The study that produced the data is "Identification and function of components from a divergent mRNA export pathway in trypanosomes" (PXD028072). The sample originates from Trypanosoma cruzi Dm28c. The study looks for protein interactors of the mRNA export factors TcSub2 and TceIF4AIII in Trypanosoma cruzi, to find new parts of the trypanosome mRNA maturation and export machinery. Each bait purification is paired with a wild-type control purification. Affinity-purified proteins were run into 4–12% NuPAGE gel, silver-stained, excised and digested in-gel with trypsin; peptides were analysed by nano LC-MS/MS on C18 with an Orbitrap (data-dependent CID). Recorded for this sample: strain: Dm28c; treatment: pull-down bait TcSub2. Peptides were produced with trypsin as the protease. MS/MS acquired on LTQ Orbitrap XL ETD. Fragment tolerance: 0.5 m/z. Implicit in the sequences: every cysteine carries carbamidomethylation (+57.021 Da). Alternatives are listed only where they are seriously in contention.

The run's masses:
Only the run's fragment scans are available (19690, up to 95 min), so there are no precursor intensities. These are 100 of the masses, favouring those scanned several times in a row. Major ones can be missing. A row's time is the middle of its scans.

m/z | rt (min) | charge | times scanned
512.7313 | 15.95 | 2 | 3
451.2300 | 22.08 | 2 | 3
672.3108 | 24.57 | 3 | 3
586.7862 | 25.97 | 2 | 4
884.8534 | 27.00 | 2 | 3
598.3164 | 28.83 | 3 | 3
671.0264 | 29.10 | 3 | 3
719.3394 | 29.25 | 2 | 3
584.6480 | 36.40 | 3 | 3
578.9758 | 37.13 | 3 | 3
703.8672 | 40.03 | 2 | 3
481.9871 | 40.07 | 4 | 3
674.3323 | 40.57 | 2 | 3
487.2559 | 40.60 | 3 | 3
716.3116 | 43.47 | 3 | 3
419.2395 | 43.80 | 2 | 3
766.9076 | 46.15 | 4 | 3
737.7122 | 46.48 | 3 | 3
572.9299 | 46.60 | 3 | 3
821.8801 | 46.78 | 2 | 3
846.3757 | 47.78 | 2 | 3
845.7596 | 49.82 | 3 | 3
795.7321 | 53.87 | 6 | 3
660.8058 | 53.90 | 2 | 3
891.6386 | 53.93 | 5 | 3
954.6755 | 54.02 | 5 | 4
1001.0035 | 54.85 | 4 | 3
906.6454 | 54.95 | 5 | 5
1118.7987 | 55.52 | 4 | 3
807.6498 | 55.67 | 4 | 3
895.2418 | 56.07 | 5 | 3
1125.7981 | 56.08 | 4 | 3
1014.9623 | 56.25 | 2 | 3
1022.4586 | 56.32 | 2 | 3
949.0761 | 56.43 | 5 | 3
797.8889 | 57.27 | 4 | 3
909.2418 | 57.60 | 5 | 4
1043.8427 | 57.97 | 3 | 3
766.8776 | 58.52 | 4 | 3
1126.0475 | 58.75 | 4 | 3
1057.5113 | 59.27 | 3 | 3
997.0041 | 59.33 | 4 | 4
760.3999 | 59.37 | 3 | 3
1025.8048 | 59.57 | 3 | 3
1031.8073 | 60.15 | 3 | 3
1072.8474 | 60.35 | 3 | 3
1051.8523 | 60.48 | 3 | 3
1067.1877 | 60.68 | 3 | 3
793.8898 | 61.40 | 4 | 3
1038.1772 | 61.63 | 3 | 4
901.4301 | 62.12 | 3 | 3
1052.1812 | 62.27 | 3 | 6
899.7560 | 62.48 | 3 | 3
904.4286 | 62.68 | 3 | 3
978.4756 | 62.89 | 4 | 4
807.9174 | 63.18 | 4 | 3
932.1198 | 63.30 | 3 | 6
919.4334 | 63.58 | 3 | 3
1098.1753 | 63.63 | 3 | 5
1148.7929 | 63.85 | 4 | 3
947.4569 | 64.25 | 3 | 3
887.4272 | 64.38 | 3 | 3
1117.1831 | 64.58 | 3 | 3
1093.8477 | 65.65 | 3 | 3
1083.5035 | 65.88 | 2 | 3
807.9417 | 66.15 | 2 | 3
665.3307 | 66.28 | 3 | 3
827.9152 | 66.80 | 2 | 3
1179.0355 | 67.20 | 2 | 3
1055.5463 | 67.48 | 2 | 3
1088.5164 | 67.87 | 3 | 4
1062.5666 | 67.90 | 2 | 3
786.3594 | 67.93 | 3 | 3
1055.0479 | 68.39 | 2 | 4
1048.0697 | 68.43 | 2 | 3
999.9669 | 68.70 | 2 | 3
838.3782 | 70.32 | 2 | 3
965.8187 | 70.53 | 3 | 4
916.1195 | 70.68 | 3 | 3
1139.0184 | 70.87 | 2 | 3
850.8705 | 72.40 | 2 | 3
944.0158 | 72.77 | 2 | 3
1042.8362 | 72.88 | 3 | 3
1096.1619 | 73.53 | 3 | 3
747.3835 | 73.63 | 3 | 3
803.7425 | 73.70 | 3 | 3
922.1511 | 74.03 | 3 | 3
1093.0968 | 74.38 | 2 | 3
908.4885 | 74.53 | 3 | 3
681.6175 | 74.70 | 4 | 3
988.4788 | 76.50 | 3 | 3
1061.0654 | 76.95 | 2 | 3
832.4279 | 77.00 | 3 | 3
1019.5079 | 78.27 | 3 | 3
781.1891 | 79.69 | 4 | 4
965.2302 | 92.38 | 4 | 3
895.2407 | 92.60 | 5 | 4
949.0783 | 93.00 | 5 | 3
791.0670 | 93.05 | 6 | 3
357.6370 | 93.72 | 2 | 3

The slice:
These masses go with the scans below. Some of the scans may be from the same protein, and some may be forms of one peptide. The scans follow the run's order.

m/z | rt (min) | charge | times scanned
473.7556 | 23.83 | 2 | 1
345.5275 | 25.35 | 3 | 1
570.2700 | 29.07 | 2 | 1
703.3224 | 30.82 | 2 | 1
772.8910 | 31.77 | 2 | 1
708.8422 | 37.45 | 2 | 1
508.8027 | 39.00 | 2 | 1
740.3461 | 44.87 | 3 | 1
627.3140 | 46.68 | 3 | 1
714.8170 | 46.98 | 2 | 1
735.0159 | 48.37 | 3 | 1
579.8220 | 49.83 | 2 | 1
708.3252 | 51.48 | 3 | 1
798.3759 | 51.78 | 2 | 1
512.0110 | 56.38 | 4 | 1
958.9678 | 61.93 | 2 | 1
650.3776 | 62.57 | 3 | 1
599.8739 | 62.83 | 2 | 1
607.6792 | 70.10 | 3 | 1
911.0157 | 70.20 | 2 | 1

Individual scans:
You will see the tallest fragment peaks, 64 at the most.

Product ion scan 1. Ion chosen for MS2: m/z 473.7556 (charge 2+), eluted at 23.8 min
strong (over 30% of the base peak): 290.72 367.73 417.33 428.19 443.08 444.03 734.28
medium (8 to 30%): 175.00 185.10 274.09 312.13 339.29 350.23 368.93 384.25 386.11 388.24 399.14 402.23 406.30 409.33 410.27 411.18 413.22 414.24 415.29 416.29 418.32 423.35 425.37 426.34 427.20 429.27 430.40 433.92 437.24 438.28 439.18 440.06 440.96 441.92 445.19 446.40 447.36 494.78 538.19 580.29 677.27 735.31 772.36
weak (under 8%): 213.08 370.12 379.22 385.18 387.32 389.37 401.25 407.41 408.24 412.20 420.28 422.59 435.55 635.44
Annotation:
175.00,y1 +R
312.13,y2 +H
443.08,y3 +M
580.29,y4 +H
290.72,y4(2+)
677.27,y5 +P
734.28,y6 +G
367.73,y6(2+)
417.33,y7(2+) +V
213.08,b2 +LV
635.44,b6
772.36,b7 +H
185.10,a2
735.31,y6 iso1
Candidate: LVGPHMHR
Certainty: 99%

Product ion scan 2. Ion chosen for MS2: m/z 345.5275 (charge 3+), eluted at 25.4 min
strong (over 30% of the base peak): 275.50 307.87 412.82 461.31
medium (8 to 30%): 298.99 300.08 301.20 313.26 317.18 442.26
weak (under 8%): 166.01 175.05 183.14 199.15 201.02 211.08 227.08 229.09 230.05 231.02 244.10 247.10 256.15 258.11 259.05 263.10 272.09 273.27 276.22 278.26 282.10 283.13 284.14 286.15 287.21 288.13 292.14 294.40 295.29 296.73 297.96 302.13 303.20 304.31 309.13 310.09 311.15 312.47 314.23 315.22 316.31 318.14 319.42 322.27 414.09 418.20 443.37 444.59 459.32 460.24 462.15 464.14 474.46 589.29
Annotation:
272.09,y2 +PR
412.82,y6(2+)
275.50,y6(3+)
461.31,y7(2+) +P
307.87,y7(3+)
211.08,b2 +LP
Candidate: LPHVCRPR
Certainty: 70%
Other candidates: something else, 30%

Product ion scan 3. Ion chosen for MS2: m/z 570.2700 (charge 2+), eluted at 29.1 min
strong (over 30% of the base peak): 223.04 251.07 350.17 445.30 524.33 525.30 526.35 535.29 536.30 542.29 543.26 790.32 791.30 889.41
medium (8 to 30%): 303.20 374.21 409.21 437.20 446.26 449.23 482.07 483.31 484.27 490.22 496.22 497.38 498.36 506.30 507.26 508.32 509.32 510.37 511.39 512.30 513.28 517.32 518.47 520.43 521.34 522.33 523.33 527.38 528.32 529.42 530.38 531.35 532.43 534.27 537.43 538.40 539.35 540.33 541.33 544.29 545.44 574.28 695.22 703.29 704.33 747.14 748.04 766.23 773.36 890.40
Annotation:
303.20,y2 +QR
374.21,y3 +A
574.28,y5 +EA
703.29,y6 +E
790.32,y7 +S
889.41,y8 +V
251.07,b2 +SY
350.17,b3 +V
437.20,b4 +S
695.22,b6 +EE
766.23,b7 +A
773.36,y7-17
223.04,a2
409.21,a4
445.30,y4 or y8(2+)
704.33,y6 iso1
791.30,y7 iso1
890.40,y8 iso1
Candidate: SYVSEEAAQR
Certainty: 99%

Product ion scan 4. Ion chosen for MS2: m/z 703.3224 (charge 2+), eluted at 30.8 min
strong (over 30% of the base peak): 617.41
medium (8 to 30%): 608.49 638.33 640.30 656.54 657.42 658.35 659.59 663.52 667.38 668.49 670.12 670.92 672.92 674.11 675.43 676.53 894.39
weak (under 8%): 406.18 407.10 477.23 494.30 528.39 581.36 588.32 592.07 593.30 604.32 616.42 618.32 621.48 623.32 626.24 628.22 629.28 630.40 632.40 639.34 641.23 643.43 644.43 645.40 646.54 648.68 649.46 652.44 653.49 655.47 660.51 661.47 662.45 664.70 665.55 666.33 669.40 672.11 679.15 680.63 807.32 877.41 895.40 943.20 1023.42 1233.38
Annotation:
406.18,y3 +ACR
477.23,y4 +A
679.15,y6 +SD
807.32,y7 +Q
894.39,y8 +S
1023.42,y9 +E
617.41,y11(2+) +PL
877.41,y8-17
608.49,y11-18(2+)
494.30,b5-18
581.36,b6-18
895.40,y8 iso1
Candidate: ATPLESQSDAACR
Certainty: 99%

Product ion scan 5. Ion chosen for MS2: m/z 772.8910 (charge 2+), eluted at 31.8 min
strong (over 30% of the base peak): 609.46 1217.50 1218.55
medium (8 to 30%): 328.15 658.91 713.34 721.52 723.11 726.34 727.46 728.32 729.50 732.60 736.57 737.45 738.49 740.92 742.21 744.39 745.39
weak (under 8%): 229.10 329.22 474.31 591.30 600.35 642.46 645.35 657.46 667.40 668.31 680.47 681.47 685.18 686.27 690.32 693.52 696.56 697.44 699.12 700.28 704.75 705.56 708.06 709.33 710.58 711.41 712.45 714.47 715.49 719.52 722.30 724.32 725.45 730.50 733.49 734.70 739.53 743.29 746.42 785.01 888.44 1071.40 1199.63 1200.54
Annotation:
888.44,y7
1217.50,y10 +PTM
609.46,y10(2+)
658.91,y11(2+) +V
229.10,b2 +NN
328.15,b3 +V
657.46,b6 +PTM
1199.63,y10-18
1218.55,y10 iso1
Candidate: NNVPTMNQEELKK
Certainty: 75%
Other candidates: something else, 25%

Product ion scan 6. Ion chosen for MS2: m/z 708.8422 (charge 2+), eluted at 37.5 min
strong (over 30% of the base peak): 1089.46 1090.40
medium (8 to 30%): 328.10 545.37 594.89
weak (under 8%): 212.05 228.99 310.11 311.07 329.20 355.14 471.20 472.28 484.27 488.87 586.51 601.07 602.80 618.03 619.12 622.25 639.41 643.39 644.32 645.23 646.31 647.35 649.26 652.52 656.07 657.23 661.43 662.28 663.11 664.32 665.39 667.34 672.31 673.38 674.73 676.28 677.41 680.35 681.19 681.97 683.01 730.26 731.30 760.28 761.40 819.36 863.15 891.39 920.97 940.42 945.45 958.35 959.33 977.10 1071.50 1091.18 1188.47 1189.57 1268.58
Annotation:
646.31,y5
760.28,y6 +N
891.39,y7 +M
1089.46,y9 +PT
545.37,y9(2+)
1188.47,y10 +V
594.89,y10(2+)
228.99,b2 +NN
328.10,b3 +V
657.23,b6 +PTM
1071.50,y9-18
212.05,b2-17
310.11,b3-18
311.07,b3-17
647.35,y5 iso1
761.40,y6 iso1
1090.40,y9 iso1
1189.57,y10 iso1
Candidate: NNVPTMNQEELK
Certainty: 90%

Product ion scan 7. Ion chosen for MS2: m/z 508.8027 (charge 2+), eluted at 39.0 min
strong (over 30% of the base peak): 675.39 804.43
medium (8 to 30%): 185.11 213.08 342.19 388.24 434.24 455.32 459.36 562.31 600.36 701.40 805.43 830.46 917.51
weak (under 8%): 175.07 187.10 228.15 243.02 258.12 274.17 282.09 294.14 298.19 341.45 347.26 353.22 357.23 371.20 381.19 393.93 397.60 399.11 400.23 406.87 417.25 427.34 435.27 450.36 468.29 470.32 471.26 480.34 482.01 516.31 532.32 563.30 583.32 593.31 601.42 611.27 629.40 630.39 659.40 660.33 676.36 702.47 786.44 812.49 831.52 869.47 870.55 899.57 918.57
Annotation:
347.26,y3 +TVK
434.24,y4 +S
562.31,y5 +Q
675.39,y6 +I
804.43,y7 +E
917.51,y8 +L
459.36,y8(2+)
213.08,b2 +VL
342.19,b3 +E
455.32,b4 +I
583.32,b5 +Q
228.15,y2-18
417.25,y4-17
786.44,y7-18
185.11,a2
435.27,y4 iso1
563.30,y5 iso1
676.36,y6 iso1
805.43,y7 iso1
918.57,y8 iso1
Candidate: VLEIQSTVK
Certainty: 99%

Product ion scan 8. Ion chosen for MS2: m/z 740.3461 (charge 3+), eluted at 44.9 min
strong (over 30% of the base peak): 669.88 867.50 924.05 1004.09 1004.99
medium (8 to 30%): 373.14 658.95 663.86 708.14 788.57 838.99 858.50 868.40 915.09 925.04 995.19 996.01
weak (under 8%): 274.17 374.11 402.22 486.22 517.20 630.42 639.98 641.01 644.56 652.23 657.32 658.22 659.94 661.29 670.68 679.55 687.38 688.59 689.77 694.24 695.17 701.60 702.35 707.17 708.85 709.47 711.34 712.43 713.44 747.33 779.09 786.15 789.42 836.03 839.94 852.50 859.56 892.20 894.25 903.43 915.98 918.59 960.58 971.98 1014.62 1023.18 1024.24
Annotation:
274.17,y2 +VR
402.22,y3 +Q
517.20,y4 +D
747.33,y6 +TE
894.25,y7 +M[+15.9949]
630.42,y10(2+) +HVE
658.95,y11(2+) +G
708.14,y12(2+) +V
788.57,y13(2+) +C
838.99,y14(2+) +T
867.50,y15(2+) +G
924.05,y16(2+) +L
1004.09,y17(2+) +C
669.88,y17(3+)
373.14,b3 +VLC
486.22,b4 +L
903.43,b8
858.50,y15-18(2+)
915.09,y16-18(2+)
995.19,y17-18(2+) or y17-17(2+)
Candidate: VLCLGTCVGHVEM[+15.9949]TEDQVR
Certainty: 99%

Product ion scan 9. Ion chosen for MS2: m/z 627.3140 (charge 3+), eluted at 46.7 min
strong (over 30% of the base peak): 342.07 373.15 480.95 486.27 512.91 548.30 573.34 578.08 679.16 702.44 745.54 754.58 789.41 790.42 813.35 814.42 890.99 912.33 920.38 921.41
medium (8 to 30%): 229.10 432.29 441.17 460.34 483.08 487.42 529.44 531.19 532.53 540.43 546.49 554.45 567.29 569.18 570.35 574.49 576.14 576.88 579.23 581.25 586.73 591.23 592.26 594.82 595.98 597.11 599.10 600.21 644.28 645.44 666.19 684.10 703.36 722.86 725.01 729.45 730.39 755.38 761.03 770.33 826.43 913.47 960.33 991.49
Annotation:
373.15,y3 +PEK
486.27,y4 +L
573.34,y5 +S
702.44,y6 +E
789.41,y7 +S
920.38,y8 +M
991.49,y9 +A
725.01,y13(2+)
890.99,y16(2+) +GKF
432.29,b4
529.44,b5 +P
729.45,b7 +TV
480.95,b9(2+) +CA
546.49,b10(2+) +M
754.58,b14(2+)
745.54,b14-18(2+)
487.42,y4 iso1
574.49,y5 iso1
703.36,y6 iso1
730.39,b7 iso1
790.42,y7 iso1
Candidate: VGKFPTVCAMSESLPEK
Certainty: 99%

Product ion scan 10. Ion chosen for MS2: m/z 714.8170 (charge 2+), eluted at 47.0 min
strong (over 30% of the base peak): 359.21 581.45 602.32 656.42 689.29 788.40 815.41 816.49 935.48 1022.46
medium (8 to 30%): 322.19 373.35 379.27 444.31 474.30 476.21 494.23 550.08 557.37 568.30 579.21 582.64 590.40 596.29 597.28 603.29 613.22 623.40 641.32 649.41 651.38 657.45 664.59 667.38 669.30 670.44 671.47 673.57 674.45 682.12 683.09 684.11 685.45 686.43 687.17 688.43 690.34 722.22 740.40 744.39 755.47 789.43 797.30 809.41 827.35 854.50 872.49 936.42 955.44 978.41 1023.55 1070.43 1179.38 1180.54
Annotation: no assignments
Candidate: no reliable match

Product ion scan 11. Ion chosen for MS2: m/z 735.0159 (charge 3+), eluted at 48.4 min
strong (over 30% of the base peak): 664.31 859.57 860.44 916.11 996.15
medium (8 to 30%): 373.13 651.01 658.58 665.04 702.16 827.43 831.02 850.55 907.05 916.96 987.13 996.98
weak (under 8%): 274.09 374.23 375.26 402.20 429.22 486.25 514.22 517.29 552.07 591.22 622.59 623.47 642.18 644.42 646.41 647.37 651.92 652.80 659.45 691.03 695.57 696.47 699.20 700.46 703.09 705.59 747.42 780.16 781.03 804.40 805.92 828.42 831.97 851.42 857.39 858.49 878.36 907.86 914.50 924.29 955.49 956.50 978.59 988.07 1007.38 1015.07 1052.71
Compared with scan 8, this peptide measures about 15.99 Da lighter. The peaks in common include that scan's b3, b4, y2, y3, y4 and y6. Shifted by that mass, divided by the ion's charge: scan 8's y7 to 878.36, y11(2+) to 651.01, y12(2+) to 700.46, y14(2+) to 831.02, y15(2+) to 859.57.
Annotation:
274.09,y2 +VR
402.20,y3 +Q
517.29,y4 +D
646.41,y5 +E
747.42,y6 +T
878.36,y7 +M
1007.38,y8 +E
651.01,y11(2+) +GHV
700.46,y12(2+) +V
831.02,y14(2+) +TC
859.57,y15(2+) +G
916.11,y16(2+) +L
996.15,y17(2+) +C
664.31,y17(3+)
702.16,y18(3+) +L
373.13,b3 +VLC
486.25,b4 +L
644.42,b6 +GT
804.40,b7 +C
1015.07,b18(2+)
850.55,y15-18(2+)
907.05,y16-18(2+)
987.13,y17-18(2+)
658.58,y17-18(3+) or y17-17(3+)
Candidate: VLCLGTCVGHVEMTEDQVR
Certainty: 99%

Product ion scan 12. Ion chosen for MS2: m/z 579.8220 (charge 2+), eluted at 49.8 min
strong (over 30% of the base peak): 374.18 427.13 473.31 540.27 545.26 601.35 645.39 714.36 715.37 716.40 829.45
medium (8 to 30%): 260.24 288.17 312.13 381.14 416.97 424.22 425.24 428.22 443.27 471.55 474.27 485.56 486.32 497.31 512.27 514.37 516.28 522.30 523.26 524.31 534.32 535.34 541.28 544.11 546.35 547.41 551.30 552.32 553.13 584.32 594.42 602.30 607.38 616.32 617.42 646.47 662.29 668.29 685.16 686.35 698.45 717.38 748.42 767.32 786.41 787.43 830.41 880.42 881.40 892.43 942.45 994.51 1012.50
Annotation:
260.24,y2 +LK
374.18,y3 +N
473.31,y4 +V
601.35,y5 +Q
714.36,y6 +L
829.45,y7 +D
942.45,y8 +I
686.35,b6
1012.50,b9 +VNL
584.32,y5-17
312.13,b3-18
427.13,b4-18
540.27,b5-18
668.29,b6-18
767.32,b7-18
994.51,b9-18
428.22,b4-18 iso1
474.27,y4 iso1
602.30,y5 iso1
830.41,y7 iso1
Candidate: ESIDLQVNLK
Certainty: 99%

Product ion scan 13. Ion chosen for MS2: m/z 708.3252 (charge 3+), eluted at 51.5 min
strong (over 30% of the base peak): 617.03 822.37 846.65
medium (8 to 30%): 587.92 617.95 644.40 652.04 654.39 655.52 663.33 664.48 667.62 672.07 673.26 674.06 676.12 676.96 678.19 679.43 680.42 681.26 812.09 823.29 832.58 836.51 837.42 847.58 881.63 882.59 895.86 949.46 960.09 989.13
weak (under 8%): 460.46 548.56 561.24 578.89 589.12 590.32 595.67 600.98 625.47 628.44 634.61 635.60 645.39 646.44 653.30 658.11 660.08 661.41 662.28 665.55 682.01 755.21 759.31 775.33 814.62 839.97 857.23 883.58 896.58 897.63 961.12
Annotation:
836.51,y7
949.46,y8 +L
587.92,b9(2+)
644.40,b10(2+) +L
832.58,b13(2+) +CSE
989.13,b16(2+) or y16-18(2+)
837.42,y7 iso1
Candidate: KM[+15.9949]CNQYDAFLCSESIIK
Certainty: 99%

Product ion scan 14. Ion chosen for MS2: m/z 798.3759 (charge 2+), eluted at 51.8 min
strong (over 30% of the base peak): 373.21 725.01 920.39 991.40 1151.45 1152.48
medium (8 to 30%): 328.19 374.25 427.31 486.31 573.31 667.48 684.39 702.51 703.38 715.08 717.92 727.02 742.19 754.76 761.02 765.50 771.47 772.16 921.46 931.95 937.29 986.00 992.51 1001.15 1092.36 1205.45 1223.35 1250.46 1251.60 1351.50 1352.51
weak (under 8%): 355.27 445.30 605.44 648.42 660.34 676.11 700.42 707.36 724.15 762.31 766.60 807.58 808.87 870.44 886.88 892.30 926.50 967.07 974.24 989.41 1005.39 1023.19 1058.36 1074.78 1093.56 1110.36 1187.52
Compared with scan 9, the neutral mass is about 284.18 Da lighter. Recurring here: scan 9's y3, y4, y5, y6, y8, y9 and y13(2+). Moved by the same mass: that scan's b7 to 445.30 (b4 here).
Annotation:
373.21,y3 +PEK
486.31,y4 +L
573.31,y5 +S
702.51,y6 +E
920.39,y8 +MS
991.40,y9 +A
1151.45,y10 +C
1250.46,y11 +V
1351.50,y12 +T
725.01,y13(2+) +P
445.30,b4
605.44,b5 +C
1023.19,b9
1110.36,b10 +S
1223.35,b11 +L
355.27,y3-18
684.39,y6-18
667.48,y12-18(2+)
328.19,b3-18
427.31,b4-18
1005.39,b9-18
1092.36,b10-18
1205.45,b11-18
648.42,a6
374.25,y3 iso1
921.46,y8 iso1
992.51,y9 iso1
1093.56,b10-18 iso1
1152.48,y10 iso1
1251.60,y11 iso1
1352.51,y12 iso1
Candidate: FPTVCAMSESLPEK
Certainty: 99%

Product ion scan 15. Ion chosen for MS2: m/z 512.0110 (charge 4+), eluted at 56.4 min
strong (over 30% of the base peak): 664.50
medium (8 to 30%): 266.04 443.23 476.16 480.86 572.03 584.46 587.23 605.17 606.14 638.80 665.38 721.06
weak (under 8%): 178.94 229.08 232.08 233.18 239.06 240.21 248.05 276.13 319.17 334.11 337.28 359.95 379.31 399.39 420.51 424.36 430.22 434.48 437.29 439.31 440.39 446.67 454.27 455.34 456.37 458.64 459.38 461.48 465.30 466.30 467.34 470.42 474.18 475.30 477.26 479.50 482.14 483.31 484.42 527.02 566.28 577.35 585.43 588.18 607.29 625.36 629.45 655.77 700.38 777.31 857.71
Annotation:
459.38,y4
584.46,y10(2+)
664.50,y11(2+) +C
443.23,y11(3+)
721.06,y12(2+) +L
572.03,y14(3+) +CL
638.80,y16(3+) +TV
587.23,b5-18
605.17,b5 or y15(3+)
588.18,b5-18 iso1
Candidate: MTVCLLCDLVHEDIAKK
Certainty: 99%

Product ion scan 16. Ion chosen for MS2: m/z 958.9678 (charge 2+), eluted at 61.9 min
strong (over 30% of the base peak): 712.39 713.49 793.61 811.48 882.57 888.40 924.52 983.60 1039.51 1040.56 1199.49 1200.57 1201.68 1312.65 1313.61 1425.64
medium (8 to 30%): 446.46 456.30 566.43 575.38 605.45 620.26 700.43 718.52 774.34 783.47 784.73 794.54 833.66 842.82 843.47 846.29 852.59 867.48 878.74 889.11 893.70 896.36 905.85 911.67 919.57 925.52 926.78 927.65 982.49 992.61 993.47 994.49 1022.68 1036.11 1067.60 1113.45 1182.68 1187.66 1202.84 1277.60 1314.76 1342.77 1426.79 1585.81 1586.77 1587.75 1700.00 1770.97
Annotation:
446.46,y4
575.38,y5 +E
712.39,y6 +H
811.48,y7 +V
924.52,y8 +L
1039.51,y9 +D
1199.49,y10 +C
1312.65,y11 +L
1425.64,y12 +L
1585.81,y13 +C
793.61,y13(2+)
893.70,y15(2+) +TV
605.45,b5
718.52,b6 +L
1342.77,b11
1586.77,b13 +ED
1770.97,b15 +IA
700.43,b6-18
1187.66,b10-18
713.49,y6 iso1
925.52,y8 iso1
1040.56,y9 iso1
1200.57,y10 iso1
1313.61,y11 iso1
1426.79,y12 iso1
1587.75,b13 iso1
Candidate: MTVCLLCDLVHEDIAK
Certainty: 99%

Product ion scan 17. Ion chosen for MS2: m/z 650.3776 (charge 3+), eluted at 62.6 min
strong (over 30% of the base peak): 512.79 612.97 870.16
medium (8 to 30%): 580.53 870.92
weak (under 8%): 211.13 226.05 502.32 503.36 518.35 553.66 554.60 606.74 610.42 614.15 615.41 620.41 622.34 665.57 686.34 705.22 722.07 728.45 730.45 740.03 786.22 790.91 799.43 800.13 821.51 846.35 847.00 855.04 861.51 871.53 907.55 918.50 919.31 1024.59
Annotation:
518.35,y4
665.57,y12(2+)
722.07,y13(2+) +L
821.51,y15(2+) +AQ
870.16,y16(2+) +P
580.53,y16(3+)
918.50,y17(2+) +P
612.97,y17(3+)
1024.59,y9-18
512.79,y9-18(2+)
Candidate: IPPAQLSEAIQAVLTNRK
Certainty: 99%

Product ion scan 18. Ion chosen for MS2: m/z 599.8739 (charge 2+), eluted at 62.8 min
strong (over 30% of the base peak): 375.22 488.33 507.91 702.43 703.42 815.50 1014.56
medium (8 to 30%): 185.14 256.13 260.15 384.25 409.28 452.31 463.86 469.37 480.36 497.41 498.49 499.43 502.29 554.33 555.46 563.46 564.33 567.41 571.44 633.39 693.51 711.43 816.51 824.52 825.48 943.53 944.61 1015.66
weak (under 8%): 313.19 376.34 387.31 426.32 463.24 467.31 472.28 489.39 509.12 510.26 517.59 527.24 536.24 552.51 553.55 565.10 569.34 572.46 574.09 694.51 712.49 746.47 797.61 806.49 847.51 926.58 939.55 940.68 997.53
Annotation:
260.15,y2 +LK
375.22,y3 +D
488.33,y4 +L
702.43,y6 +TL
815.50,y7 +L
943.53,y8 +Q
472.28,y8(2+)
1014.56,y9 +A
507.91,y9(2+)
564.33,y10(2+) +L
185.14,b2 +AL
256.13,b3 +A
384.25,b4 +Q
497.41,b5 +L
711.43,b7 +TL
824.52,b8 +L
939.55,b9 +D
797.61,y7-18
926.58,y8-17
997.53,y9-17
480.36,b5-17
693.51,b7-18
806.49,b8-18
376.34,y3 iso1
489.39,y4 iso1
703.42,y6 iso1
712.49,b7 iso1
816.51,y7 iso1
825.48,b8 iso1
940.68,b9 iso1
944.61,y8 iso1
1015.66,y9 iso1
Candidate: ALAQLTLLDLK
Certainty: 99%

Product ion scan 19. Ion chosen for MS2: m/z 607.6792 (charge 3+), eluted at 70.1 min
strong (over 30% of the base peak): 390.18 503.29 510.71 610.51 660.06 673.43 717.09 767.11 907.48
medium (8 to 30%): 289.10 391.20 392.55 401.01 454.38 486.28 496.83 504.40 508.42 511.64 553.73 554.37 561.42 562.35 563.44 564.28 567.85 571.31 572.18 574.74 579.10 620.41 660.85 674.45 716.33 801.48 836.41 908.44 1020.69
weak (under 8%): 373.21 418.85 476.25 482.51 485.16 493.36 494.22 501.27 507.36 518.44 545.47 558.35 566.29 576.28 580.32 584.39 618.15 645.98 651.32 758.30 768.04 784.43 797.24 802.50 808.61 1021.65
Annotation:
289.10,y2 +NR
390.18,y3 +T
503.29,y4 +L
673.43,y6 +AV
801.48,y7 +Q
493.36,y9(2+) +AI
507.36,b5
620.41,b6 +L
836.41,b8 +SE
418.85,b8(2+)
907.48,b9 +A
454.38,b9(2+)
1020.69,b10 +I
510.71,b10(2+)
574.74,b11(2+) +Q
610.51,b12(2+) +A
660.06,b13(2+) +V
716.33,b14(2+) +L
767.11,b15(2+) +T
373.21,y3-17
486.28,y4-17
584.39,y5-18
784.43,y7-17
391.20,y3 iso1
504.40,y4 iso1
674.45,y6 iso1
802.50,y7 iso1
908.44,b9 iso1
1021.65,b10 iso1
Candidate: IPPAQLSEAIQAVLTNR
Certainty: 99%

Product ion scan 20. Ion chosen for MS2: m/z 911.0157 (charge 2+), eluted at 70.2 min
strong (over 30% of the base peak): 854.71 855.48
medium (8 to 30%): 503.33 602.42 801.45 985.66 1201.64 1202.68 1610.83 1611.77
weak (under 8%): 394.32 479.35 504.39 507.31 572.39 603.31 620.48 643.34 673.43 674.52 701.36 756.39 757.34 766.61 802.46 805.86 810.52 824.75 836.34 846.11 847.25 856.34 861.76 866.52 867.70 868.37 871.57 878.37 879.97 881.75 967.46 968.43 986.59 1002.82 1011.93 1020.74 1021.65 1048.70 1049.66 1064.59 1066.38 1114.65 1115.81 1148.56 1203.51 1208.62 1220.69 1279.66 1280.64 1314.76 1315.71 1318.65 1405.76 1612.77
Same neutral mass as scan 19, in a different charge state and at about the same time. Recurring here: that scan's b5, b6, b8, b10, y4, y6 and y7.
Annotation:
503.33,y4
673.43,y6 +AV
801.45,y7 +Q
985.66,y9 +AI
1114.65,y10 +E
1201.64,y11 +S
1314.76,y12 +L
1610.83,y15 +PAQ
854.71,y16(2+) +P
507.31,b5
620.48,b6 +L
836.34,b8 +SE
1020.74,b10 +AI
1148.56,b11 +Q
1318.65,b13 +AV
479.35,a5
602.42,y5 or b6-18
504.39,y4 iso1
802.46,y7 iso1
986.59,y9 iso1
1021.65,b10 iso1
1315.71,y12 iso1
1611.77,y15 iso1
Candidate: IPPAQLSEAIQAVLTNR
Certainty: 99%

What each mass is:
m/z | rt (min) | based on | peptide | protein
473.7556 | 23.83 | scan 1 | LVGPHMHR | Ribosomal protein (A0A7J6Y3D2)
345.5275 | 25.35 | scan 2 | LPHVCRPR (uncertain) | Ribosomal protein (A0A7J6Y3D2), if the peptide is right
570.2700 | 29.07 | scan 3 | SYVSEEAAQR | Cysteine dioxygenase (V5BT74)
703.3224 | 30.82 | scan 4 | ATPLESQSDAACR | Cysteine dioxygenase (V5BT74)
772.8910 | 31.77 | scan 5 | NNVPTMNQEELKK (uncertain) | Ribosomal protein (A0A7J6Y3D2), if the peptide is right
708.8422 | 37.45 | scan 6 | NNVPTMNQEELK | Ribosomal protein (A0A7J6Y3D2)
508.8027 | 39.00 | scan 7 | VLEIQSTVK | Ribosomal protein (A0A7J6Y3D2)
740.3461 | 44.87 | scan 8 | VLCLGTCVGHVEM[+15.9949]TEDQVR | Ribosomal protein (A0A7J6Y3D2)
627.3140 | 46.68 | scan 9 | VGKFPTVCAMSESLPEK | Ribosomal protein (A0A7J6Y3D2)
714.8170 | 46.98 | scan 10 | not assigned | -
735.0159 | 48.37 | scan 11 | VLCLGTCVGHVEMTEDQVR | Ribosomal protein (A0A7J6Y3D2)
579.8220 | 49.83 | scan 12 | ESIDLQVNLK | Ribosomal protein (A0A7J6Y3D2)
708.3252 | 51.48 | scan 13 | KM[+15.9949]CNQYDAFLCSESIIK | Ribosomal protein (A0A7J6Y3D2)
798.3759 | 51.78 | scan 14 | FPTVCAMSESLPEK | Ribosomal protein (A0A7J6Y3D2)
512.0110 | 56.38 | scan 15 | MTVCLLCDLVHEDIAKK | Ribosomal protein (A0A7J6Y3D2)
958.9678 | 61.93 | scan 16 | MTVCLLCDLVHEDIAK | Ribosomal protein (A0A7J6Y3D2)
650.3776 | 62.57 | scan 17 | IPPAQLSEAIQAVLTNRK | Ribosomal protein (A0A7J6Y3D2)
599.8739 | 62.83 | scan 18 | ALAQLTLLDLK | Cysteine dioxygenase (V5BT74)
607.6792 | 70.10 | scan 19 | IPPAQLSEAIQAVLTNR | Ribosomal protein (A0A7J6Y3D2)
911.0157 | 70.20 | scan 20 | IPPAQLSEAIQAVLTNR | Ribosomal protein (A0A7J6Y3D2)

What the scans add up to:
- Scans 1, 6, 7, 8, 9, 11, 12, 13, 14, 15, 16, 17, 19 and 20: 12 peptides of Ribosomal protein (ECC02_006327, A0A7J6Y3D2). These scans cover residues 69-86, 92-101, 125-153, 164-180, 185-218 and 224-242 of its 279 residues. Scans 2 and 5 may belong here too.
- Scans 3, 4 and 18: 3 peptides of Cysteine dioxygenase (TCDM_01935, V5BT74). These scans cover residues 23-43 and 223-235 of its 267 residues.